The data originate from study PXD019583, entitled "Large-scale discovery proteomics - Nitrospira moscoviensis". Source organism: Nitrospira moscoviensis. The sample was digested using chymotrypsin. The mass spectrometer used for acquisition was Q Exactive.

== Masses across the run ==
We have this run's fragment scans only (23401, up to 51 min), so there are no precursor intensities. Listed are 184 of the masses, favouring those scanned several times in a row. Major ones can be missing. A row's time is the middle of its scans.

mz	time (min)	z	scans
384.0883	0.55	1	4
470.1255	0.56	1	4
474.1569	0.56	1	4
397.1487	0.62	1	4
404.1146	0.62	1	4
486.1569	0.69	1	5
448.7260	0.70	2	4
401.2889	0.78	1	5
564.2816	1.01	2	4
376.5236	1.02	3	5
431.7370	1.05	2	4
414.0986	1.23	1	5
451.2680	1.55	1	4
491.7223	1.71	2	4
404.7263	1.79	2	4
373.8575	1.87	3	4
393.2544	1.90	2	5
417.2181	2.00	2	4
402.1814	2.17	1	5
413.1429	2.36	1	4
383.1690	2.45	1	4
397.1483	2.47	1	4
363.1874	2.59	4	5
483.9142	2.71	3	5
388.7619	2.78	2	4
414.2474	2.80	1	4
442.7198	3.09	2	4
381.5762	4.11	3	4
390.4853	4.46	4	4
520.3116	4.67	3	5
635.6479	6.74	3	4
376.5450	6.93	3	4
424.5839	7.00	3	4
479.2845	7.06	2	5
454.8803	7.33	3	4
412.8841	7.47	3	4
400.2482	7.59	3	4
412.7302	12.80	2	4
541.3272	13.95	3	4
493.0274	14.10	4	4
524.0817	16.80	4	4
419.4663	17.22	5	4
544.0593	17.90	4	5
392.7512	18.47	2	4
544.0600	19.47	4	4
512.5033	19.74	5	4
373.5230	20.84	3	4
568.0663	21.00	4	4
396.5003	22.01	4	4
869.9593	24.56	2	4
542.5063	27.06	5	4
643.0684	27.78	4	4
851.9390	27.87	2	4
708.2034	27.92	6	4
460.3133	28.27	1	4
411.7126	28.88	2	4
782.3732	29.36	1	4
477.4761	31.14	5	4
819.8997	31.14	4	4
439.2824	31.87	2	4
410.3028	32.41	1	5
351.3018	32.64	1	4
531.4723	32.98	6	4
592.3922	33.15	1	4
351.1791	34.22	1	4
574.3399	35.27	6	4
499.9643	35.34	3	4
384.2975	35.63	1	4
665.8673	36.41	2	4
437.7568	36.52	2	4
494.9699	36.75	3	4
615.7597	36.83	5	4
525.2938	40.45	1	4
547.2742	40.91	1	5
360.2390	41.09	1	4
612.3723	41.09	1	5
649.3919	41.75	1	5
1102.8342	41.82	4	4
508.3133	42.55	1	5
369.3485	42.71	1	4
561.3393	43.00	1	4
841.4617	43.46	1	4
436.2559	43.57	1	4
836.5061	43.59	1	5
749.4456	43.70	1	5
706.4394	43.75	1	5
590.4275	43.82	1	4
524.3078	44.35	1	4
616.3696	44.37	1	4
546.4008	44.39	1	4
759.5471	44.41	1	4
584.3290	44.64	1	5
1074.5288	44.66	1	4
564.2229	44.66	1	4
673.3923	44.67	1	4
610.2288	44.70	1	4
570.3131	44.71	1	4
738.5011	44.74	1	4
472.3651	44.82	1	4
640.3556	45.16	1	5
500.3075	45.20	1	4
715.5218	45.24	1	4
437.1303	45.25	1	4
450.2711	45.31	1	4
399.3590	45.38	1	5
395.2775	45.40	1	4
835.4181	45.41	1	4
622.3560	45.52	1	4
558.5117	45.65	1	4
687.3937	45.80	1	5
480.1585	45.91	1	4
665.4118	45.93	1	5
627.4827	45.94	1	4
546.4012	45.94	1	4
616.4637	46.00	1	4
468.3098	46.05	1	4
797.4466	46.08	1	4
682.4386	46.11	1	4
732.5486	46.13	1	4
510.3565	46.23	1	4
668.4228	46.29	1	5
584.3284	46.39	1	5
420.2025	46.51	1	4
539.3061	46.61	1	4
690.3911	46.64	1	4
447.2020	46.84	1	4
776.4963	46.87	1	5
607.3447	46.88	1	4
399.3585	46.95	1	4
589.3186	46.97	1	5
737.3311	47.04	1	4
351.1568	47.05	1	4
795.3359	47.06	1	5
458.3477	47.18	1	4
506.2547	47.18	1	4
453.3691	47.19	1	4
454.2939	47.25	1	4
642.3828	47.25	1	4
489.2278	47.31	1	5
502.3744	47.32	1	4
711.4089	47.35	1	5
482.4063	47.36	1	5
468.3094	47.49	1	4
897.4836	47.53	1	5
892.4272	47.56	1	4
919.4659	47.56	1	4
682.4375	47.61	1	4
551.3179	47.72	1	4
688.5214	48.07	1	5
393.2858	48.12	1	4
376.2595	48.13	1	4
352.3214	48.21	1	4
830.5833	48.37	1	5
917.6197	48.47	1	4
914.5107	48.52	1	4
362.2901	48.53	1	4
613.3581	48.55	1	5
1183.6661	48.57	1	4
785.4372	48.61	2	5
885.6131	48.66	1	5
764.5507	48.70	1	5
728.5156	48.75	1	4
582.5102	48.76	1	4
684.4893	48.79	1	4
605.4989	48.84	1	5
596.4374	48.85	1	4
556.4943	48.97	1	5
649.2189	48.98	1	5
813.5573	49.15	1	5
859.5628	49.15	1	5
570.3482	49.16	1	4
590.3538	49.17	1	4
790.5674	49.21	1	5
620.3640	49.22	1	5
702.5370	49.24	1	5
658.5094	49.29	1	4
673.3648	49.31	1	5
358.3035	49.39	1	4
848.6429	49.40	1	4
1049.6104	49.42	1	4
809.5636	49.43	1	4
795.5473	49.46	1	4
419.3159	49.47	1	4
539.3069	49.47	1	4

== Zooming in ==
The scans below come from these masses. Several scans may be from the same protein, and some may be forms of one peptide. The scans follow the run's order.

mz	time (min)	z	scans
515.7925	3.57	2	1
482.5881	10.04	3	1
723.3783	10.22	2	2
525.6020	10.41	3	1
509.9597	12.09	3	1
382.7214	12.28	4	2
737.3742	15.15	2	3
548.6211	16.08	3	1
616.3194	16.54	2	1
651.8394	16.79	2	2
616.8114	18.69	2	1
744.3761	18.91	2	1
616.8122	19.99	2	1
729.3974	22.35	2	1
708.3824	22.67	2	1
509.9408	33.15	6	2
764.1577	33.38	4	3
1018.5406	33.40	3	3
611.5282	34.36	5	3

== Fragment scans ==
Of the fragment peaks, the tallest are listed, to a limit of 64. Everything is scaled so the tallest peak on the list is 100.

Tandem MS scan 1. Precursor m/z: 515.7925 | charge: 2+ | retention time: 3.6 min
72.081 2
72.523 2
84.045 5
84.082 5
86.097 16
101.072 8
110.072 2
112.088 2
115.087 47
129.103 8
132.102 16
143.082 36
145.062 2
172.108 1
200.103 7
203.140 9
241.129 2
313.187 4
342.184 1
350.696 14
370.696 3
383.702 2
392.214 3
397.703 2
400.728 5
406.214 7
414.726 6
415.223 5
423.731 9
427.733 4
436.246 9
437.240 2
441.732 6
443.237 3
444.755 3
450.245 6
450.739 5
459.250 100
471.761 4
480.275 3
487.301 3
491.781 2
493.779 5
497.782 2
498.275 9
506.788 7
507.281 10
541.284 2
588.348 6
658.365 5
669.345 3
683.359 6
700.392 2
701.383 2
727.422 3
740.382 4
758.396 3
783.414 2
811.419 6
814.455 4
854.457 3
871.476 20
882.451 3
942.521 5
Likeliest peptide: AAGSRTRQAL - 99%
Protein: OmpA-like domain-containing protein (NITMOv2_2507, A0A0K2GD97)
Matched peaks: [(84.045, "Q-NH3 immonium"), (86.097, "L/I immonium"), (101.072, "Q immonium"), (112.088, "R-NH3 immonium"), (115.087, "a(2)"), (132.102, "y(1)"), (143.082, "b(2)"), (145.062, "int(GS)"), (172.108, "a(3)"), (200.103, "b(3)"), (203.140, "y(2)"), (313.187, "y(3)-H2O"), (342.184, "b(7)-NH3++"), (350.696, "b(7)++"), (406.214, "b(8)-NH3++"), (414.726, "b(8)++"), (436.246, "y(8)-NH3++"), (441.732, "b(9)-NH3++"), (443.237, "b(5)"), (444.755, "y(8)++"), (450.245, "b(9)++"), (471.761, "y(9)-NH3++"), (480.275, "y(9)++"), (487.301, "y(4)"), (506.788, "parent-H2O++"), (507.281, "parent-NH3++"), (588.348, "y(5)"), (683.359, "b(7)-NH3"), (700.392, "b(7)"), (727.422, "y(6)-NH3"), (811.419, "b(8)-NH3"), (814.455, "y(7)-NH3"), (871.476, "y(8)-NH3"), (882.451, "b(9)-NH3"), (942.521, "y(9)-NH3")]

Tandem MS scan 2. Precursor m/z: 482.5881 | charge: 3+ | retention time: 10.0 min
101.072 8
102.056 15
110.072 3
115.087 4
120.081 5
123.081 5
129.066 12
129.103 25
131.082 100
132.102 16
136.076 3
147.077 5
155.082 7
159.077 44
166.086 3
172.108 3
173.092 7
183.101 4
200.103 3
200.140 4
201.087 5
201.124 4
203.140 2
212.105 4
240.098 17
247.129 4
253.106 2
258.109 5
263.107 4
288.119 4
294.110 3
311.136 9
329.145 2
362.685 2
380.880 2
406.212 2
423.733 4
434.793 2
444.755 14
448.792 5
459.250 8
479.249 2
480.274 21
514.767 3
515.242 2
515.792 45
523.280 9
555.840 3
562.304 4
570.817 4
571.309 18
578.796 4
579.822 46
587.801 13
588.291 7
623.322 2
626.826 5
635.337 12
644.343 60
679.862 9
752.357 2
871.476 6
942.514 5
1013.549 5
Against scan 1, this peptide measures about 415.17 Da heavier. Recurring here: that scan's y(1), y(2), y(8)++ and y(9)++.
Likeliest peptide: SAEQAAGSRTRQAL - 99%
Protein: OmpA-like domain-containing protein (NITMOv2_2507, A0A0K2GD97)
Matched peaks: [(101.072, "Q immonium"), (102.056, "E immonium"), (129.066, "int(AG)"), (131.082, "a(2)"), (132.102, "y(1)"), (159.077, "b(2)"), (172.108, "int(QA-CO)"), (173.092, "int(AE-CO)"), (200.103, "int(QA)"), (201.087, "int(AE)"), (203.140, "y(2)"), (240.098, "int(EQ-H2O)"), (258.109, "int(EQ)"), (288.119, "b(3)"), (311.136, "int(AEQ-H2O)"), (329.145, "int(AEQ)"), (444.755, "y(8)++"), (480.274, "y(9)++"), (515.792, "y(10)++"), (570.817, "y(11)-H2O++"), (579.822, "y(11)++"), (635.337, "y(12)-H2O++"), (644.343, "y(12)++"), (679.862, "y(13)++"), (871.476, "y(8)-NH3"), (942.514, "y(9)-NH3"), (1013.549, "y(10)-NH3")]

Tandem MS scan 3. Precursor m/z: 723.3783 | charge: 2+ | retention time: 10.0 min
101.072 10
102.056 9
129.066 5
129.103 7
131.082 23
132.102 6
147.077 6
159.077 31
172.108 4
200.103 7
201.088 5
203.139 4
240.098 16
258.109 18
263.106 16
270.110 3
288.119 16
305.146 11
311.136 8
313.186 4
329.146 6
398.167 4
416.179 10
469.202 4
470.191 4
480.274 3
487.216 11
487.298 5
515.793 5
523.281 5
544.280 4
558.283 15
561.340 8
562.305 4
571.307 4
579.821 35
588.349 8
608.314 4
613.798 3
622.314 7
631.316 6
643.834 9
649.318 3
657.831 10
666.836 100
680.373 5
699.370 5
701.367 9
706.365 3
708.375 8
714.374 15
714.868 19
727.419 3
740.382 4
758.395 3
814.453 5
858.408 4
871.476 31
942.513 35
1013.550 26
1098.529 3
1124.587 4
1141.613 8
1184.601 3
Same neutral mass as scan 2, at another charge and at about the same time. Recurring here: that scan's b(2), b(3), y(1), y(2), y(9)++, y(10)++ and y(11)++.
Likeliest peptide: SAEQAAGSRTRQAL - 99%
Protein: OmpA-like domain-containing protein (NITMOv2_2507, A0A0K2GD97)
Matched peaks: [(101.072, "Q immonium"), (102.056, "E immonium"), (129.066, "int(AG)"), (131.082, "a(2)"), (132.102, "y(1)"), (159.077, "b(2)"), (172.108, "int(QA-CO)"), (200.103, "int(QA)"), (201.088, "int(AE)"), (203.139, "y(2)"), (240.098, "int(EQ-H2O)"), (258.109, "int(EQ)"), (270.110, "b(3)-H2O"), (288.119, "b(3)"), (311.136, "int(AEQ-H2O)"), (313.186, "y(3)-H2O"), (329.146, "int(AEQ)"), (398.167, "b(4)-H2O"), (416.179, "b(4)"), (469.202, "b(5)-H2O"), (470.191, "b(5)-NH3"), (480.274, "y(9)++"), (487.216, "b(5)"), (487.298, "y(4)"), (515.793, "y(10)++"), (558.283, "b(11)++"), (571.307, "y(11)-NH3++"), (579.821, "y(11)++"), (588.349, "y(5)"), (613.798, "b(12)-NH3++"), (622.314, "b(12)++"), (649.318, "b(13)-NH3++"), (657.831, "b(13)++"), (714.374, "parent-H2O++"), (714.868, "parent-NH3++"), (727.419, "y(6)-NH3"), (814.453, "y(7)-NH3"), (858.408, "b(9)"), (871.476, "y(8)-NH3"), (942.513, "y(9)-NH3"), (1013.550, "y(10)-NH3"), (1098.529, "b(11)-NH3"), (1141.613, "y(11)-NH3")]

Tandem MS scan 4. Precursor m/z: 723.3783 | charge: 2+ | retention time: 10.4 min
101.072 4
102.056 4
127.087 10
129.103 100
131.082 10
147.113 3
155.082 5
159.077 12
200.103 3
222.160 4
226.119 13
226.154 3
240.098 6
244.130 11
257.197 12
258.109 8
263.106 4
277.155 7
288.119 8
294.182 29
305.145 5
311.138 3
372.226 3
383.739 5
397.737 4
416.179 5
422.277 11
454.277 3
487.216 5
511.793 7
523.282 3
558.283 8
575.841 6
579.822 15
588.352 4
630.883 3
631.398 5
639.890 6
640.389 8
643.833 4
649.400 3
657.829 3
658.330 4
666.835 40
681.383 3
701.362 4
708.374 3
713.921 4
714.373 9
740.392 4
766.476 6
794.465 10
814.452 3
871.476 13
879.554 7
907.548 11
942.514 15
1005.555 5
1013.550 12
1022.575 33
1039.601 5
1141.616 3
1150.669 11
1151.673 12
The same precursor as scan 3 and at about the same time. The peaks in common include scan 3's b(2), b(3), b(4), b(5), b(11)++, b(13)++, y(5) and y(11)++.
Likeliest peptide: SAEQAAGSRTRQAL - 99%
Protein: OmpA-like domain-containing protein (NITMOv2_2507, A0A0K2GD97)
Matched peaks: [(101.072, "Q immonium"), (102.056, "E immonium"), (131.082, "a(2)"), (159.077, "b(2)"), (200.103, "int(AAG)"), (288.119, "b(3)"), (416.179, "b(4)"), (487.216, "b(5)"), (558.283, "b(11)++"), (579.822, "y(11)++"), (588.352, "y(5)"), (657.829, "b(13)++"), (658.330, "b(13)++ iso1"), (714.373, "parent-H2O++"), (814.452, "y(7)-NH3"), (871.476, "y(8)-NH3"), (942.514, "y(9)-NH3"), (1013.550, "y(10)-NH3"), (1141.616, "y(11)-NH3")]
Another precursor seems to contribute: GPKGRNAILDKKF, charge 2, m/z 722.43; its peaks: b(2) 155.082, y(2) 294.182, y(3) 422.277, b(7) 681.383, b(8) 794.465, b(9) 907.548, b(10) 1022.575, b(11) 1150.669

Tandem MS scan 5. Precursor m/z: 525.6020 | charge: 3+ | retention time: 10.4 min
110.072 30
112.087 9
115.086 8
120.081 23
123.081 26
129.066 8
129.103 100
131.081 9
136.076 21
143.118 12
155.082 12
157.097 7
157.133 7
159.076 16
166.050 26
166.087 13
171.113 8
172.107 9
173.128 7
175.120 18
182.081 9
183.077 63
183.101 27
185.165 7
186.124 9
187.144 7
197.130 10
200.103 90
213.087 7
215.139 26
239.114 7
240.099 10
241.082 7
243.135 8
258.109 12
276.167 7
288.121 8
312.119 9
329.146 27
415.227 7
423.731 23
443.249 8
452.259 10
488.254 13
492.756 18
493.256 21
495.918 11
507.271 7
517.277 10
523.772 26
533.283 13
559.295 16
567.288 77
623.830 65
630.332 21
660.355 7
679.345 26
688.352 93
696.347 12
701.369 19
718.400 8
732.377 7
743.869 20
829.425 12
Likeliest peptide: AQELSAEQAAGSRTR - 99%
Protein: OmpA-like domain-containing protein (NITMOv2_2507, A0A0K2GD97)
Matched peaks: [(112.087, "R-NH3 immonium"), (129.066, "int(AG)"), (131.081, "int(SA-CO)"), (159.076, "int(SA)"), (172.107, "a(2)"), (175.120, "y(1)"), (183.077, "b(2)-NH3"), (200.103, "b(2)"), (215.139, "int(EL-CO)"), (240.099, "int(QE-H2O)"), (243.135, "int(EL)"), (258.109, "int(QE)"), (276.167, "y(2)"), (288.121, "int(SAE)"), (312.119, "b(3)-NH3"), (329.146, "b(3)"), (423.731, "y(8)++"), (488.254, "y(9)++"), (523.772, "y(10)++"), (559.295, "y(5)-NH3"), (567.288, "y(11)++"), (623.830, "y(12)++"), (630.332, "y(6)-NH3"), (679.345, "y(13)-H2O++"), (688.352, "y(13)++"), (701.369, "y(7)-NH3"), (718.400, "y(7)"), (743.869, "y(14)-NH3++"), (829.425, "y(8)-NH3")]

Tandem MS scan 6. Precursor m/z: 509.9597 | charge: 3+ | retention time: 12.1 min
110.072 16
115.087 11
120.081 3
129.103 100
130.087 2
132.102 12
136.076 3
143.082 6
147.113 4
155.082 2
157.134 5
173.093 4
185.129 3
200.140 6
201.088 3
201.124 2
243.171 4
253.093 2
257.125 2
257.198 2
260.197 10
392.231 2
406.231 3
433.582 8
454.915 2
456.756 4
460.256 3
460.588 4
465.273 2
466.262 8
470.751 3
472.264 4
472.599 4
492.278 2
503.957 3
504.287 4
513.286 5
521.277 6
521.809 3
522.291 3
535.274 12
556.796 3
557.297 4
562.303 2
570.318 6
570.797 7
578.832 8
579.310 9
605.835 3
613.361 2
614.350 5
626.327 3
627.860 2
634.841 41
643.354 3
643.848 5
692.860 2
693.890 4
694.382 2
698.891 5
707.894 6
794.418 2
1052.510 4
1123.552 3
Likeliest peptide: AGQRRLEEEAKKL - 99%
Protein: OmpA-like domain-containing protein (NITMOv2_2507, A0A0K2GD97)
Matched peaks: [(132.102, "y(1)"), (243.171, "y(2)-NH3"), (257.125, "b(3)"), (260.197, "y(2)"), (406.231, "b(7)++"), (470.751, "b(8)++"), (503.957, "parent-H2O+++"), (504.287, "parent-NH3+++"), (535.274, "b(9)++"), (570.797, "b(10)++"), (626.327, "b(11)-NH3++"), (627.860, "y(10)-NH3++"), (634.841, "b(11)++"), (698.891, "b(12)++"), (1052.510, "b(9)-NH3"), (1123.552, "b(10)-NH3")]

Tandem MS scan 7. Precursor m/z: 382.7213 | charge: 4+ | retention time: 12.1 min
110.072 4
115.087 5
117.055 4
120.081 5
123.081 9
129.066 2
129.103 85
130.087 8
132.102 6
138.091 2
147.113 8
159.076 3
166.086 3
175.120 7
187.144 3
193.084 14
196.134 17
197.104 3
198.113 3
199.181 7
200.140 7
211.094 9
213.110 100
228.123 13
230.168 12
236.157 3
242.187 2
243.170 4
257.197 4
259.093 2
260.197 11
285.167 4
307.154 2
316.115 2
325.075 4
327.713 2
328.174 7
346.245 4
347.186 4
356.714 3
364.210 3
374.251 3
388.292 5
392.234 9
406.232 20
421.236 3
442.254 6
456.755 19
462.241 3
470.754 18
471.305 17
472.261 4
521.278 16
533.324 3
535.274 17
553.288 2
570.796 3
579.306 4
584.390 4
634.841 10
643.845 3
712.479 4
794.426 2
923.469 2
Same neutral mass as scan 6, at another charge and at about the same time. The peaks in common include scan 6's b(7)++, b(8)++, b(9)++, b(10)++, b(11)++, y(1) and y(2).
Likeliest peptide: AGQRRLEEEAKKL - 99%
Protein: OmpA-like domain-containing protein (NITMOv2_2507, A0A0K2GD97)
Matched peaks: [(129.066, "b(2)"), (132.102, "y(1)"), (198.113, "b(4)-H2O++"), (230.168, "y(4)++"), (242.187, "y(2)-H2O"), (243.170, "y(2)-NH3"), (260.197, "y(2)"), (285.167, "b(5)++"), (388.292, "y(3)"), (406.232, "b(7)++"), (462.241, "b(8)-NH3++"), (470.754, "b(8)++"), (535.274, "b(9)++"), (570.796, "b(10)++"), (634.841, "b(11)++"), (794.426, "b(7)-NH3"), (923.469, "b(8)-NH3")]

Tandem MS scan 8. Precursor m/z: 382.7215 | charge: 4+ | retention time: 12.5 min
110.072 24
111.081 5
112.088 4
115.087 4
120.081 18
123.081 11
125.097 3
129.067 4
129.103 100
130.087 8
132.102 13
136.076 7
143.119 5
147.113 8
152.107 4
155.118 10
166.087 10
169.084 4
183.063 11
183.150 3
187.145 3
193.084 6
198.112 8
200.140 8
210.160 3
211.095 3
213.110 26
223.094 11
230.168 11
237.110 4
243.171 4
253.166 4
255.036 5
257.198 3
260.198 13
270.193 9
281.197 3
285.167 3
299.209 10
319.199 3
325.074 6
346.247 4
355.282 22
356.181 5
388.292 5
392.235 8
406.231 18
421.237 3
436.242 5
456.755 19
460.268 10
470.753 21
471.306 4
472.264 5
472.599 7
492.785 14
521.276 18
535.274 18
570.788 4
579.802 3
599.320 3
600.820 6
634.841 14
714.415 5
The same neutral mass as scan 6, at another charge and at about the same time. Shared peaks include that scan's b(7)++, b(8)++, b(9)++, b(10)++, b(11)++, y(1) and y(2).
Likeliest peptide: AGQRRLEEEAKKL - 99%
Protein: OmpA-like domain-containing protein (NITMOv2_2507, A0A0K2GD97)
Matched peaks: [(112.088, "R-NH3 immonium"), (129.067, "b(2)"), (132.102, "y(1)"), (198.112, "b(4)-H2O++"), (230.168, "y(4)++"), (243.171, "y(2)-NH3"), (260.198, "y(2)"), (285.167, "b(5)++"), (388.292, "y(3)"), (406.231, "b(7)++"), (470.753, "b(8)++"), (535.274, "b(9)++"), (570.788, "b(10)++"), (634.841, "b(11)++")]

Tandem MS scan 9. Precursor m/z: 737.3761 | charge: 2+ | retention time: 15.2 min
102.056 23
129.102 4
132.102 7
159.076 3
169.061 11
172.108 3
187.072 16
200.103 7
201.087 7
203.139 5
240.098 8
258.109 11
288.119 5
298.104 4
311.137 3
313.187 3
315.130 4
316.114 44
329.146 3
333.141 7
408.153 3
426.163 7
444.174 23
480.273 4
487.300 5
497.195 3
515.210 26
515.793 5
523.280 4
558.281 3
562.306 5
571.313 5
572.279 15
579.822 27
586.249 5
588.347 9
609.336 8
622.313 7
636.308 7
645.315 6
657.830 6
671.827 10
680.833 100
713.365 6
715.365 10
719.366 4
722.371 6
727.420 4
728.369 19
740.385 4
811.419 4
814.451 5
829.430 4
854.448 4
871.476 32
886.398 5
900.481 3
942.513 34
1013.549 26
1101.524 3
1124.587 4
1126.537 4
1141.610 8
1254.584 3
Relative to scan 2, this peptide measures about 28.00 Da heavier. The peaks in common include that scan's y(1), y(2), y(9)++, y(10)++ and y(11)++. Shifted by that mass: scan 2's b(2) to 187.072, b(3) to 316.114.
Likeliest peptide: (+27.99)-SAEQAAGSRTRQAL - 90%
Protein: OmpA-like domain-containing protein (NITMOv2_2507, A0A0K2GD97)
Matched peaks: [(102.056, "E immonium"), (132.102, "y(1)"), (159.076, "a(2)"), (169.061, "b(2)-H2O"), (172.108, "int(QA-CO)"), (187.072, "b(2)"), (200.103, "int(QA)"), (201.087, "int(AE)"), (203.139, "y(2)"), (240.098, "int(EQ-H2O)"), (258.109, "int(EQ)"), (288.119, "a(3)"), (298.104, "b(3)-H2O"), (311.137, "int(AEQ-H2O)"), (313.187, "y(3)-H2O"), (316.114, "b(3)"), (329.146, "int(AEQ)"), (426.163, "b(4)-H2O"), (444.174, "b(4)"), (480.273, "y(9)++"), (487.300, "y(4)"), (497.195, "b(5)-H2O"), (515.210, "b(5)"), (515.793, "y(10)++"), (572.279, "b(11)++"), (579.822, "y(11)++"), (586.249, "b(6)"), (588.347, "y(5)"), (636.308, "b(12)++"), (671.827, "b(13)++"), (727.420, "y(6)-NH3"), (728.369, "parent-H2O++"), (814.451, "y(7)-NH3"), (871.476, "y(8)-NH3"), (886.398, "b(9)"), (942.513, "y(9)-NH3"), (1013.549, "y(10)-NH3"), (1141.610, "y(11)-NH3"), (1254.584, "b(12)-NH3")]

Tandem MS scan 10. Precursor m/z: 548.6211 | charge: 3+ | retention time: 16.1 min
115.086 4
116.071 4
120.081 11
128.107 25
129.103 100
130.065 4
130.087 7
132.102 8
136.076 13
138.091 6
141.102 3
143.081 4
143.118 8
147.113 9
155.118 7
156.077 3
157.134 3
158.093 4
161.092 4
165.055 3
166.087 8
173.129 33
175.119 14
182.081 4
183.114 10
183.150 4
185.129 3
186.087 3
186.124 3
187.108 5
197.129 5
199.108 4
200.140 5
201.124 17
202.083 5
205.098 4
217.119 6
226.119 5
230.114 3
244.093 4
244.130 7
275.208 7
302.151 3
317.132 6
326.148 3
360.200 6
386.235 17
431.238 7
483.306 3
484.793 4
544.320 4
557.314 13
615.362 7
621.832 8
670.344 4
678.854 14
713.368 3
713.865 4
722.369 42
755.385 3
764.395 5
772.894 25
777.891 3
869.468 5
Likeliest peptide: VTSNENLDRALAGQR - 99%
Protein: OmpA-like domain-containing protein (NITMOv2_2507, A0A0K2GD97)
Matched peaks: [(157.134, "int(AL-CO)"), (158.093, "y(1)-NH3"), (173.129, "a(2)"), (175.119, "y(1)"), (183.114, "b(2)-H2O"), (185.129, "int(AL)"), (186.087, "int(GQ)"), (201.124, "b(2)"), (202.083, "int(SN)"), (244.093, "int(NE)"), (360.200, "y(3)"), (386.235, "y(7)++"), (431.238, "y(4)"), (544.320, "y(5)"), (557.314, "y(10)++"), (615.362, "y(6)"), (621.832, "y(11)++"), (670.344, "y(12)-NH3++"), (678.854, "y(12)++"), (713.368, "y(13)-H2O++"), (713.865, "y(13)-H2O++ iso1"), (722.369, "y(13)++"), (772.894, "y(14)++"), (869.468, "y(8)-NH3")]

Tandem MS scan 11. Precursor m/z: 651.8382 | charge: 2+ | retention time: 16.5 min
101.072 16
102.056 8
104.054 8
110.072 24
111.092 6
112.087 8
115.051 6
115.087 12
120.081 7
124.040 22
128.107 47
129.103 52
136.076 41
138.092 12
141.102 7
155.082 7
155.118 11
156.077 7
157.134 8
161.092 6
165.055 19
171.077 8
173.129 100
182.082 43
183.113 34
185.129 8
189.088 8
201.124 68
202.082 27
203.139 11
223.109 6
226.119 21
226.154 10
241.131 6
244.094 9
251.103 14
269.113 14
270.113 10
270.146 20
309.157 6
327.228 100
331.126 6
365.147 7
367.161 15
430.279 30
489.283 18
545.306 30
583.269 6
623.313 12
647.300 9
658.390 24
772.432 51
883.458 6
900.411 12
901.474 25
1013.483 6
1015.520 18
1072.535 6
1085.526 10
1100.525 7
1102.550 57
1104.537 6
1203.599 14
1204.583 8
Likeliest peptide: VTSNENLDRALA - 99%
Protein: OmpA-like domain-containing protein (NITMOv2_2507, A0A0K2GD97)
Matched peaks: [(102.056, "E immonium"), (112.087, "R-NH3 immonium"), (161.092, "int(TS-CO)"), (171.077, "int(TS-H2O)"), (173.129, "a(2)"), (183.113, "b(2)-H2O"), (185.129, "y(2)-H2O"), (189.088, "int(TS)"), (201.124, "b(2)"), (202.082, "int(SN)"), (203.139, "y(2)"), (244.094, "int(NE)"), (270.146, "b(3)-H2O"), (331.126, "int(SNE)"), (430.279, "y(4)"), (545.306, "y(5)"), (658.390, "y(6)"), (772.432, "y(7)"), (883.458, "y(8)-H2O"), (901.474, "y(8)"), (1015.520, "y(9)"), (1072.535, "a(10)"), (1085.526, "y(10)-NH3"), (1100.525, "b(10)"), (1102.550, "y(10)"), (1203.599, "y(11)")]

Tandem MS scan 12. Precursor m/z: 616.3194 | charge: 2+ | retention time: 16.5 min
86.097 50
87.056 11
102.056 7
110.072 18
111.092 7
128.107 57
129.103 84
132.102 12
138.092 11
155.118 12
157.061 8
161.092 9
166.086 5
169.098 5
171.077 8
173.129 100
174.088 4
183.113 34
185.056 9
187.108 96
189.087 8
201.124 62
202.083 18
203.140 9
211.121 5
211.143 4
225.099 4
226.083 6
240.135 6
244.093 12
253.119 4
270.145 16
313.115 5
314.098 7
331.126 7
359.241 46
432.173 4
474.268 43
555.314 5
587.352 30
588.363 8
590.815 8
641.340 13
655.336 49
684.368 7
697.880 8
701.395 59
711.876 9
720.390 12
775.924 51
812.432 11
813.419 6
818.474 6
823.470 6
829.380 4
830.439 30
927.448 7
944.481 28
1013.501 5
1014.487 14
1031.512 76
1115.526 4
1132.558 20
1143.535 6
Relative to scan 11, the neutral mass is about 71.04 Da lighter. Shared peaks include that scan's b(2). Moved by the same mass: that scan's y(2) to 132.102 (y(1) here), y(4) to 359.241 (y(3) here), y(5) to 474.268 (y(4) here), y(6) to 587.352 (y(5) here), y(7) to 701.395 (y(6) here).
Likeliest peptide: VTSNENLDRAL - 99%
Protein: OmpA-like domain-containing protein (NITMOv2_2507, A0A0K2GD97)
Matched peaks: [(86.097, "L/I immonium"), (87.056, "N immonium"), (102.056, "E immonium"), (132.102, "y(1)"), (161.092, "int(TS-CO)"), (171.077, "int(TS-H2O)"), (173.129, "a(2)"), (174.088, "int(SN-CO)"), (183.113, "b(2)-H2O"), (189.087, "int(TS)"), (201.124, "b(2)"), (202.083, "int(SN)"), (203.140, "y(2)"), (226.083, "int(NE-H2O)"), (244.093, "int(NE)"), (270.145, "b(3)-H2O"), (313.115, "int(SNE-H2O)"), (331.126, "int(SNE)"), (359.241, "y(3)"), (432.173, "int(TSNE)"), (474.268, "y(4)"), (587.352, "y(5)"), (684.368, "y(6)-NH3"), (701.395, "y(6)"), (812.432, "y(7)-H2O"), (813.419, "y(7)-NH3"), (830.439, "y(7)"), (927.448, "y(8)-NH3"), (944.481, "y(8)"), (1013.501, "y(9)-H2O"), (1014.487, "y(9)-NH3"), (1031.512, "y(9)"), (1115.526, "y(10)-NH3"), (1132.558, "y(10)")]

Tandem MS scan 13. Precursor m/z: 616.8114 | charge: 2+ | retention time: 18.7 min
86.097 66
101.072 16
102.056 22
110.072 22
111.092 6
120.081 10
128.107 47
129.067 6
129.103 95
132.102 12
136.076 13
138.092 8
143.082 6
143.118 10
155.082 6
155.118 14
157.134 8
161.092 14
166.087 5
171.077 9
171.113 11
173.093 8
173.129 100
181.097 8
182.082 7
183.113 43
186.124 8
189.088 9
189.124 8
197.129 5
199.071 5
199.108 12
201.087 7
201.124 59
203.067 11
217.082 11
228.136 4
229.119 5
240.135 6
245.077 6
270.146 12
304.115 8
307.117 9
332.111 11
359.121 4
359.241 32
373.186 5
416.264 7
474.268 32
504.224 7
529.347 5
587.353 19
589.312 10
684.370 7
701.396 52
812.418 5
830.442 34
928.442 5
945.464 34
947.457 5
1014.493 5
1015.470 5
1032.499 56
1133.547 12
Against scan 12, this peptide measures about 0.98 Da heavier. The peaks in common include scan 12's b(2), y(1), y(3), y(4), y(5), y(6) and y(7). Moved by the same mass: that scan's y(8) to 945.464, y(9) to 1032.499, y(10) to 1133.547.
Likeliest peptide: VTSN(+0.98)ENLDRAL - 99%
Protein: OmpA-like domain-containing protein (NITMOv2_2507, A0A0K2GD97)
Matched peaks: [(86.097, "L/I immonium"), (102.056, "E immonium"), (132.102, "y(1)"), (161.092, "int(TS-CO)"), (171.077, "int(TS-H2O)"), (173.129, "a(2)"), (183.113, "b(2)-H2O"), (189.088, "int(TS)"), (201.124, "b(2)"), (203.067, "int(SN(+0.98))"), (217.082, "int(N(+0.98)E-CO)"), (228.136, "int(NL)"), (229.119, "int(LD)"), (245.077, "int(N(+0.98)E)"), (270.146, "b(3)-H2O"), (304.115, "int(TSN(+0.98))"), (332.111, "int(SN(+0.98)E)"), (359.121, "int(N(+0.98)EN)"), (359.241, "y(3)"), (474.268, "y(4)"), (587.353, "y(5)"), (684.370, "y(6)-NH3"), (701.396, "y(6)"), (830.442, "y(7)"), (928.442, "y(8)-NH3"), (945.464, "y(8)"), (1014.493, "y(9)-H2O"), (1015.470, "y(9)-NH3"), (1032.499, "y(9)"), (1133.547, "y(10)")]

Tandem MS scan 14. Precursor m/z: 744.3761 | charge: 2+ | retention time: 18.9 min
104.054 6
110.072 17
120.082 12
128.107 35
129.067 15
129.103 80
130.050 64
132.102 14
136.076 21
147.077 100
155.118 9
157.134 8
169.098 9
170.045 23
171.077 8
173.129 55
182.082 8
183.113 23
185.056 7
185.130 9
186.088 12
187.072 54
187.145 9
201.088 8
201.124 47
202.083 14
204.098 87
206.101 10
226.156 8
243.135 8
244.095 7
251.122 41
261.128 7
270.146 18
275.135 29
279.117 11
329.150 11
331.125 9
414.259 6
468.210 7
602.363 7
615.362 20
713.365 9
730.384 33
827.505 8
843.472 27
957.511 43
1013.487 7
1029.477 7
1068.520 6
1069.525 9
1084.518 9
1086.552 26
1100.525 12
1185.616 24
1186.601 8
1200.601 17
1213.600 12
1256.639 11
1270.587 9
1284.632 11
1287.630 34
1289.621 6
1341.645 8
Relative to scan 10, this peptide measures about 156.10 Da lighter. Shared peaks include that scan's b(2). Shifted by that mass: that scan's y(3) to 204.098 (y(2) here), y(4) to 275.135 (y(3) here).
Likeliest peptide: VTSNENLDRALAGQ - 99%
Protein: OmpA-like domain-containing protein (NITMOv2_2507, A0A0K2GD97)
Matched peaks: [(129.067, "y(1)-H2O"), (130.050, "y(1)-NH3"), (147.077, "y(1)"), (157.134, "int(AL-CO)"), (173.129, "a(2)"), (183.113, "b(2)-H2O"), (185.130, "int(AL)"), (186.088, "y(2)-H2O"), (187.072, "y(2)-NH3"), (201.124, "b(2)"), (202.083, "int(SN)"), (204.098, "y(2)"), (244.095, "int(NE)"), (270.146, "b(3)-H2O"), (275.135, "y(3)"), (331.125, "int(SNE)"), (615.362, "y(6)"), (713.365, "y(7)-NH3"), (730.384, "y(7)"), (843.472, "y(8)"), (957.511, "y(9)"), (1069.525, "y(10)-NH3"), (1086.552, "y(10)"), (1100.525, "b(10)"), (1200.601, "y(11)"), (1270.587, "y(12)-NH3"), (1287.630, "y(12)")]

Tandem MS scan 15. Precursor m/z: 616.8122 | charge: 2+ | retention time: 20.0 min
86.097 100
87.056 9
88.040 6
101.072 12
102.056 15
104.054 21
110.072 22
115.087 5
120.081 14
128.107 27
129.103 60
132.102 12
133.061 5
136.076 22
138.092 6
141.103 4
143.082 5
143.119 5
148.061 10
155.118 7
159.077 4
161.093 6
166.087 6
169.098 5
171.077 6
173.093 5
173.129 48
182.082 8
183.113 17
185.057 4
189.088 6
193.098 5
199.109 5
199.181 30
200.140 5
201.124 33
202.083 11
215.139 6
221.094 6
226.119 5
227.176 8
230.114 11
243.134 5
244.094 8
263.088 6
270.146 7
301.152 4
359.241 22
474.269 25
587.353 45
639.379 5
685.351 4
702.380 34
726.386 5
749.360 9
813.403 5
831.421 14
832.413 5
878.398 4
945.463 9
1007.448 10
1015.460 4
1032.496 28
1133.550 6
Same precursor as scan 13. A modification may sit on another residue here, which would move the fragments between the two sites. Shared peaks include that scan's b(2), y(1), y(3), y(4), y(5), y(8), y(9) and y(10).
Likeliest peptide: VTSNEN(+0.98)LDRAL - 99%
Protein: OmpA-like domain-containing protein (NITMOv2_2507, A0A0K2GD97)
Matched peaks: [(86.097, "L/I immonium"), (87.056, "N immonium"), (88.040, "D immonium"), (102.056, "E immonium"), (132.102, "y(1)"), (161.093, "int(TS-CO)"), (171.077, "int(TS-H2O)"), (173.129, "a(2)"), (183.113, "b(2)-H2O"), (189.088, "int(TS)"), (201.124, "b(2)"), (202.083, "int(SN)"), (244.094, "int(NE)"), (270.146, "b(3)-H2O"), (359.241, "y(3)"), (474.269, "y(4)"), (587.353, "y(5)"), (685.351, "y(6)-NH3"), (702.380, "y(6)"), (831.421, "y(7)"), (945.463, "y(8)"), (1032.496, "y(9)"), (1133.550, "y(10)")]

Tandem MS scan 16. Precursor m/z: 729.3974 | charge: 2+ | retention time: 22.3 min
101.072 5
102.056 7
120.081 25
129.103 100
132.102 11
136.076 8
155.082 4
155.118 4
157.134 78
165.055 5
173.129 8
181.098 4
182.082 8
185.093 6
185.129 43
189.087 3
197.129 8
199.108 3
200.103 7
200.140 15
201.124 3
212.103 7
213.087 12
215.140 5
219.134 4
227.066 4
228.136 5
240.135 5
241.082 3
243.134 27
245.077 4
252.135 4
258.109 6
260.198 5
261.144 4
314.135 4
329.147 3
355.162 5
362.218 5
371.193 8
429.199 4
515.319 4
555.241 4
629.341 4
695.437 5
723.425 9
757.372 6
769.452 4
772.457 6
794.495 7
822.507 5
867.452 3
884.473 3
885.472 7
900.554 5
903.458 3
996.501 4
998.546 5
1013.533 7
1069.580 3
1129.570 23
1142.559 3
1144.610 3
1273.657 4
Likeliest peptide: ALEDEKAKLAQEL - 99%
Protein: OmpA-like domain-containing protein (NITMOv2_2507, A0A0K2GD97)
Matched peaks: [(101.072, "Q immonium"), (102.056, "E immonium"), (132.102, "y(1)"), (157.134, "a(2)"), (185.129, "b(2)"), (243.134, "y(2)-H2O"), (261.144, "y(2)"), (329.147, "int(AQE)"), (371.193, "y(3)-H2O"), (429.199, "b(4)"), (757.372, "b(7)"), (772.457, "y(7)"), (867.452, "b(8)-H2O"), (885.472, "b(8)"), (900.554, "y(8)"), (998.546, "b(9)"), (1069.580, "b(10)"), (1144.610, "y(10)"), (1273.657, "y(11)")]

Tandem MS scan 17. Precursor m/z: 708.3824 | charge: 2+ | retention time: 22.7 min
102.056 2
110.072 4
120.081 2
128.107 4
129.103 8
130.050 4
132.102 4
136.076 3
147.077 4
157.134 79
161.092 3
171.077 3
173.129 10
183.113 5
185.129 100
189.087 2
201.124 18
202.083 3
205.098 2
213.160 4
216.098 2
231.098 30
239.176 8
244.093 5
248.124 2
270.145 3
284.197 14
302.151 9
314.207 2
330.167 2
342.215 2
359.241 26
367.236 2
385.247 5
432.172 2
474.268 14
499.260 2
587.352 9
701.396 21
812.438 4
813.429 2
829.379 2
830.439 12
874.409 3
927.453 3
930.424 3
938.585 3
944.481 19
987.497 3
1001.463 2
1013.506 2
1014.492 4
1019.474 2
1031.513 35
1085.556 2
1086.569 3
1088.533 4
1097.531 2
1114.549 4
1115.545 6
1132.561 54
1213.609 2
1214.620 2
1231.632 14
Relative to scan 12, this peptide measures about 184.13 Da heavier. The peaks in common include that scan's y(3), y(4), y(5), y(6), y(7), y(8), y(9) and y(10). Shifted by that mass: that scan's b(2) to 385.247 (b(4) here).
Likeliest peptide: ALVTSNENLDRAL - 99%
Protein: OmpA-like domain-containing protein (NITMOv2_2507, A0A0K2GD97)
Matched peaks: [(102.056, "E immonium"), (132.102, "y(1)"), (157.134, "a(2)"), (161.092, "int(TS-CO)"), (171.077, "int(TS-H2O)"), (173.129, "int(VT-CO)"), (183.113, "int(VT-H2O)"), (185.129, "b(2)"), (189.087, "int(TS)"), (201.124, "int(VT)"), (202.083, "int(SN)"), (213.160, "int(LV)"), (216.098, "int(NE-CO)"), (244.093, "int(NE)"), (284.197, "b(3)"), (314.207, "int(LVT)"), (342.215, "y(3)-NH3"), (359.241, "y(3)"), (367.236, "b(4)-H2O"), (385.247, "b(4)"), (432.172, "int(TSNE)"), (474.268, "y(4)"), (499.260, "int(NLDR)"), (587.352, "y(5)"), (701.396, "y(6)"), (830.439, "y(7)"), (927.453, "y(8)-NH3"), (944.481, "y(8)"), (1013.506, "y(9)-H2O"), (1014.492, "y(9)-NH3"), (1031.513, "y(9)"), (1114.549, "y(10)-H2O"), (1115.545, "y(10)-NH3"), (1132.561, "y(10)"), (1213.609, "b(11)"), (1214.620, "b(11) iso1"), (1231.632, "y(11)")]

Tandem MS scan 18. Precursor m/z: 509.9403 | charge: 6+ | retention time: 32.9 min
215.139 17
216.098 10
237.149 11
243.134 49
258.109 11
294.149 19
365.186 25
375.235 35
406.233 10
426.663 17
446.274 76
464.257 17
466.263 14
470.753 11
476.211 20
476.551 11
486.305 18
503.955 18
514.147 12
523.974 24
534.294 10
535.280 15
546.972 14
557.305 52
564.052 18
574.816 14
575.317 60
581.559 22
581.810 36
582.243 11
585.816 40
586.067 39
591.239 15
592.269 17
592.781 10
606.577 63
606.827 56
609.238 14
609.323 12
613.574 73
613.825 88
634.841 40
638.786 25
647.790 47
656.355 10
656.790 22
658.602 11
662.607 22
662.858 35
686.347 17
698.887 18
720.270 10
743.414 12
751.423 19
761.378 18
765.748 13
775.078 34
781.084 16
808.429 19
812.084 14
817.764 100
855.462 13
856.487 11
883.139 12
Likeliest peptide: AGQRRLEEEAKKLEEEARQAQITAGEL with an M+1 precursor - 90%
Protein: OmpA-like domain-containing protein (NITMOv2_2507, A0A0K2GD97)
Matched peaks: [(243.134, "y(2)-H2O"), (258.109, "int(AGE)"), (406.233, "b(7)++"), (466.263, "b(12)+++"), (470.753, "b(8)++"), (503.955, "b(13)+++"), (535.280, "b(9)++"), (546.972, "b(14)+++"), (634.841, "b(11)++"), (698.887, "b(12)++"), (775.078, "b(20)+++"), (817.764, "b(21)+++"), (855.462, "b(22)+++")]

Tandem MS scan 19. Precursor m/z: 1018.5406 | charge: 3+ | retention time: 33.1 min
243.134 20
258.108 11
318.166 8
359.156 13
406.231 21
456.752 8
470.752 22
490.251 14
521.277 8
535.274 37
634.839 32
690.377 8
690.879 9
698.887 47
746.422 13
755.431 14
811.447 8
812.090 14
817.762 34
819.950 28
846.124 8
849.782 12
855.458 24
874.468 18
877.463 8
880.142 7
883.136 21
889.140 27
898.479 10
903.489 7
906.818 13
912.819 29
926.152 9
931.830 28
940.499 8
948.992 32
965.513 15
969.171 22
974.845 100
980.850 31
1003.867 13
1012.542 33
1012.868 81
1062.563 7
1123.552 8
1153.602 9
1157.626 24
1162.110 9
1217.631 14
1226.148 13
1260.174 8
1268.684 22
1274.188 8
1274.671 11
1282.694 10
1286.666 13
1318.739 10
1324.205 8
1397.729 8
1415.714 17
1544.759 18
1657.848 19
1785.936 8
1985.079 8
Against scan 6, the neutral mass is about 1525.74 Da heavier. The peaks in common include that scan's b(7)++, b(8)++, b(9)++, b(11)++ and b(12)++. Moved by the same mass: that scan's y(1) to 1657.848 (y(15) here), y(2) to 1785.936 (y(16) here).
Likeliest peptide: AGQRRLEEEAKKLEEEARQAQITAGEL - 99%
Protein: OmpA-like domain-containing protein (NITMOv2_2507, A0A0K2GD97)
Matched peaks: [(243.134, "y(2)-H2O"), (258.108, "int(AGE)"), (318.166, "y(3)"), (359.156, "int(TAGE)"), (406.231, "b(7)++"), (470.752, "b(8)++"), (490.251, "y(5)"), (535.274, "b(9)++"), (634.839, "b(11)++"), (690.377, "b(12)-NH3++"), (690.879, "b(12)-NH3++ iso1"), (698.887, "b(12)++"), (746.422, "b(13)-H2O++"), (755.431, "b(13)++"), (811.447, "b(7)"), (819.950, "b(14)++"), (940.499, "b(8)"), (948.992, "b(16)++"), (1012.542, "parent-H2O+++"), (1012.868, "parent-NH3+++"), (1062.563, "b(18)++"), (1123.552, "b(10)-NH3"), (1153.602, "b(20)-NH3++"), (1157.626, "y(11)"), (1162.110, "b(20)++"), (1217.631, "b(21)-NH3++"), (1226.148, "b(21)++"), (1268.684, "b(11)"), (1282.694, "b(22)++"), (1286.666, "y(12)"), (1324.205, "b(23)-H2O++"), (1415.714, "y(13)"), (1544.759, "y(14)"), (1657.848, "y(15)"), (1785.936, "y(16)"), (1985.079, "y(18)")]

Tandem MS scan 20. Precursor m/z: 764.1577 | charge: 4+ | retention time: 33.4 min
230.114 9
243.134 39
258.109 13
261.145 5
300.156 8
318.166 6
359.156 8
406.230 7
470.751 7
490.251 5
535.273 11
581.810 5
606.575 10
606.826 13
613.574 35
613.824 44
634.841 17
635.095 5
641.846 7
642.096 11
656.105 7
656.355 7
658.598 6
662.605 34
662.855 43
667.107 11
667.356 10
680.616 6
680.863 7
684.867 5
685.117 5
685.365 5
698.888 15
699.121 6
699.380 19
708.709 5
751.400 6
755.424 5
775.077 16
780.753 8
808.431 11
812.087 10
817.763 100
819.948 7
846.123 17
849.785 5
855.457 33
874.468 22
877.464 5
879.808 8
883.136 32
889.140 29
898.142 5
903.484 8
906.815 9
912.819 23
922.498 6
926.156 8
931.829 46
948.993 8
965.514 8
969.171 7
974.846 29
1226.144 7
The same neutral mass as scan 19, in a different charge state and at about the same time. The peaks in common include scan 19's b(11)++, b(12)++, b(13)++, b(14)++, b(16)++, b(21)++, y(3) and y(5).
Likeliest peptide: AGQRRLEEEAKKLEEEARQAQITAGEL - 99%
Protein: OmpA-like domain-containing protein (NITMOv2_2507, A0A0K2GD97)
Matched peaks: [(230.114, "int(TAG)"), (243.134, "y(2)-H2O"), (258.109, "int(AGE)"), (261.145, "y(2)"), (300.156, "y(3)-H2O"), (318.166, "y(3)"), (359.156, "int(TAGE)"), (406.230, "b(7)++"), (470.751, "b(8)++"), (490.251, "y(5)"), (535.273, "b(9)++"), (634.841, "b(11)++"), (698.888, "b(12)++"), (708.709, "b(18)+++"), (751.400, "b(19)+++"), (755.424, "b(13)++"), (775.077, "b(20)+++"), (817.763, "b(21)+++"), (819.948, "b(14)++"), (855.457, "b(22)+++"), (889.140, "b(23)+++"), (912.819, "b(24)+++"), (931.829, "b(25)+++"), (948.993, "b(16)++"), (974.846, "b(26)+++"), (1226.144, "b(21)++")]

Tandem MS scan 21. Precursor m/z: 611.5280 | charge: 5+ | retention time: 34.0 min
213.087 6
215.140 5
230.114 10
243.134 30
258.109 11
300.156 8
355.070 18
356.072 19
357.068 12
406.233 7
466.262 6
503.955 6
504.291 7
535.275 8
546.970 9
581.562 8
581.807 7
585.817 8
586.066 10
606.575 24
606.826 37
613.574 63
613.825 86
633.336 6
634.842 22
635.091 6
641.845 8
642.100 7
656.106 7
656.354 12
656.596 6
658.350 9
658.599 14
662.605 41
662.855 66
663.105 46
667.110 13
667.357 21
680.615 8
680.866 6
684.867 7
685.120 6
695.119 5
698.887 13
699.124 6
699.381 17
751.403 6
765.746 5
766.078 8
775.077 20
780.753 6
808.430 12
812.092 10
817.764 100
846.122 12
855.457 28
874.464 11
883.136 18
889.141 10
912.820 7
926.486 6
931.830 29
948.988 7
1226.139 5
The same neutral mass as scan 20, in a different charge state. Recurring here: scan 20's b(19)+++, b(20)+++, b(21)++, b(21)+++, b(22)+++, b(23)+++, b(24)+++ and b(25)+++.
Likeliest peptide: AGQRRLEEEAKKLEEEARQAQITAGEL - 99%
Protein: OmpA-like domain-containing protein (NITMOv2_2507, A0A0K2GD97)
Matched peaks: [(230.114, "int(TAG)"), (243.134, "y(2)-H2O"), (258.109, "int(AGE)"), (300.156, "y(3)-H2O"), (406.233, "b(7)++"), (466.262, "b(12)+++"), (503.955, "b(13)+++"), (504.291, "b(13)+++ iso1"), (535.275, "b(9)++"), (546.970, "b(14)+++"), (634.842, "b(11)++"), (698.887, "b(12)++"), (751.403, "b(19)+++"), (775.077, "b(20)+++"), (817.764, "b(21)+++"), (855.457, "b(22)+++"), (889.141, "b(23)+++"), (912.820, "b(24)+++"), (931.830, "b(25)+++"), (948.988, "b(16)++"), (1226.139, "b(21)++")]

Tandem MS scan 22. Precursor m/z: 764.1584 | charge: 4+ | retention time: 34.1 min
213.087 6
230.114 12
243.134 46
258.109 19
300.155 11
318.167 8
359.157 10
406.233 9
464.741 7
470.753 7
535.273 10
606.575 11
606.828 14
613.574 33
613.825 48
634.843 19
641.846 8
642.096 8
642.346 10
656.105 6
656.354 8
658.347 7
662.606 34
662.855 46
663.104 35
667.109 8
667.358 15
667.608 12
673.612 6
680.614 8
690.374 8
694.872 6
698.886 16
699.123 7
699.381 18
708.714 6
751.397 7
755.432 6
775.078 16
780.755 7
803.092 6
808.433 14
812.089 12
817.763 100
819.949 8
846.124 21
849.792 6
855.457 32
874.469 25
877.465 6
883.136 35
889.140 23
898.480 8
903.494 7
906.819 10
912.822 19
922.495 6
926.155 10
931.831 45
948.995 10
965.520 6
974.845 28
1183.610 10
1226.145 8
Same neutral mass as scan 21, at another charge and at about the same time. Shared peaks include that scan's b(19)+++, b(20)+++, b(21)++, b(21)+++, b(22)+++, b(23)+++, b(24)+++ and b(25)+++.
Likeliest peptide: AGQRRLEEEAKKLEEEARQAQITAGEL - 99%
Protein: OmpA-like domain-containing protein (NITMOv2_2507, A0A0K2GD97)
Matched peaks: [(230.114, "int(TAG)"), (243.134, "y(2)-H2O"), (258.109, "int(AGE)"), (300.155, "y(3)-H2O"), (318.167, "y(3)"), (359.157, "int(TAGE)"), (406.233, "b(7)++"), (470.753, "b(8)++"), (535.273, "b(9)++"), (634.843, "b(11)++"), (690.374, "b(12)-NH3++"), (698.886, "b(12)++"), (708.714, "b(18)+++"), (751.397, "b(19)+++"), (755.432, "b(13)++"), (775.078, "b(20)+++"), (817.763, "b(21)+++"), (819.949, "b(14)++"), (855.457, "b(22)+++"), (889.140, "b(23)+++"), (912.822, "b(24)+++"), (922.495, "b(8)-H2O"), (931.831, "b(25)+++"), (948.995, "b(16)++"), (974.845, "b(26)+++"), (1226.145, "b(21)++")]

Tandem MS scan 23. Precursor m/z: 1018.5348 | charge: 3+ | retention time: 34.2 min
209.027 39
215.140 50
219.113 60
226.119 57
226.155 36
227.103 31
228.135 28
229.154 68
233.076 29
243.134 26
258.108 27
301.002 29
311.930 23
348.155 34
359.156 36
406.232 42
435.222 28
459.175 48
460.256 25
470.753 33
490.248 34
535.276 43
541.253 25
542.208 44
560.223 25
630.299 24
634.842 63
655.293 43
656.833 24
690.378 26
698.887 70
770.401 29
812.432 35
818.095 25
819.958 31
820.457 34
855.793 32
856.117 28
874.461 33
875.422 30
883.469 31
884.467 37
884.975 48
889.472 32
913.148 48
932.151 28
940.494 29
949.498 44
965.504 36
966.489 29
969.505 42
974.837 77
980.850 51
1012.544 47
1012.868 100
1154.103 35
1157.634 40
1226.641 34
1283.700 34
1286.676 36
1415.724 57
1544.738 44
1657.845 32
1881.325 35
Same precursor as scan 19. The peaks in common include scan 19's b(12)++, b(14)++, y(5), y(11), y(12), y(13), y(14) and y(15).
Likeliest peptide: AGQRRLEEEAKKLEEEARQAQITAGEL - 90%
Protein: OmpA-like domain-containing protein (NITMOv2_2507, A0A0K2GD97)
Matched peaks: [(243.134, "y(2)-H2O"), (258.108, "int(AGE)"), (359.156, "int(TAGE)"), (406.232, "b(7)++"), (459.175, "int(EEEA)"), (470.753, "b(8)++"), (490.248, "y(5)"), (535.276, "b(9)++"), (634.842, "b(11)++"), (690.378, "b(12)-NH3++"), (698.887, "b(12)++"), (819.958, "b(14)++"), (820.457, "b(14)++ iso1"), (884.467, "b(15)++"), (884.975, "b(15)++ iso1"), (940.494, "b(8)"), (1012.544, "parent-H2O+++"), (1012.868, "parent-NH3+++"), (1157.634, "y(11)"), (1286.676, "y(12)"), (1415.724, "y(13)"), (1544.738, "y(14)"), (1657.845, "y(15)")]

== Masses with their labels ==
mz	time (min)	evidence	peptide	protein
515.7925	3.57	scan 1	AAGSRTRQAL	OmpA-like domain-containing protein (A0A0K2GD97)
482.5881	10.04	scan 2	SAEQAAGSRTRQAL	OmpA-like domain-containing protein (A0A0K2GD97)
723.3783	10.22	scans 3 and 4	SAEQAAGSRTRQAL	OmpA-like domain-containing protein (A0A0K2GD97)
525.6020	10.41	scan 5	AQELSAEQAAGSRTR	OmpA-like domain-containing protein (A0A0K2GD97)
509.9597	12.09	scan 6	AGQRRLEEEAKKL	OmpA-like domain-containing protein (A0A0K2GD97)
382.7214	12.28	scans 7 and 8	AGQRRLEEEAKKL	OmpA-like domain-containing protein (A0A0K2GD97)
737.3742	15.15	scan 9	(+27.99)-SAEQAAGSRTRQAL	OmpA-like domain-containing protein (A0A0K2GD97)
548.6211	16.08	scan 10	VTSNENLDRALAGQR	OmpA-like domain-containing protein (A0A0K2GD97)
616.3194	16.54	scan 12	VTSNENLDRAL	OmpA-like domain-containing protein (A0A0K2GD97)
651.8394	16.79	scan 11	VTSNENLDRALA	OmpA-like domain-containing protein (A0A0K2GD97)
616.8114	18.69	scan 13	VTSN(+0.98)ENLDRAL	OmpA-like domain-containing protein (A0A0K2GD97)
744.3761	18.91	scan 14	VTSNENLDRALAGQ	OmpA-like domain-containing protein (A0A0K2GD97)
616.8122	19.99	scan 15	VTSNEN(+0.98)LDRAL	OmpA-like domain-containing protein (A0A0K2GD97)
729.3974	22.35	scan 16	ALEDEKAKLAQEL	OmpA-like domain-containing protein (A0A0K2GD97)
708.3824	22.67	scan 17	ALVTSNENLDRAL	OmpA-like domain-containing protein (A0A0K2GD97)
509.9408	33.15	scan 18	AGQRRLEEEAKKLEEEARQAQITAGEL with an M+1 precursor	OmpA-like domain-containing protein (A0A0K2GD97)
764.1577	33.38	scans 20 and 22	AGQRRLEEEAKKLEEEARQAQITAGEL	OmpA-like domain-containing protein (A0A0K2GD97)
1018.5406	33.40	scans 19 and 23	AGQRRLEEEAKKLEEEARQAQITAGEL	OmpA-like domain-containing protein (A0A0K2GD97)
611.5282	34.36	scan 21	AGQRRLEEEAKKLEEEARQAQITAGEL	OmpA-like domain-containing protein (A0A0K2GD97)

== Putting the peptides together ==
- Scans 1, 2, 3, 4, 5, 6, 7, 8, 9, 10, 11, 12, 13, 14, 15, 16, 17, 18, 19, 20, 21, 22 and 23: 11 peptides of OmpA-like domain-containing protein (NITMOv2_2507, A0A0K2GD97). These scans cover residues 56-120 of its 513 residues.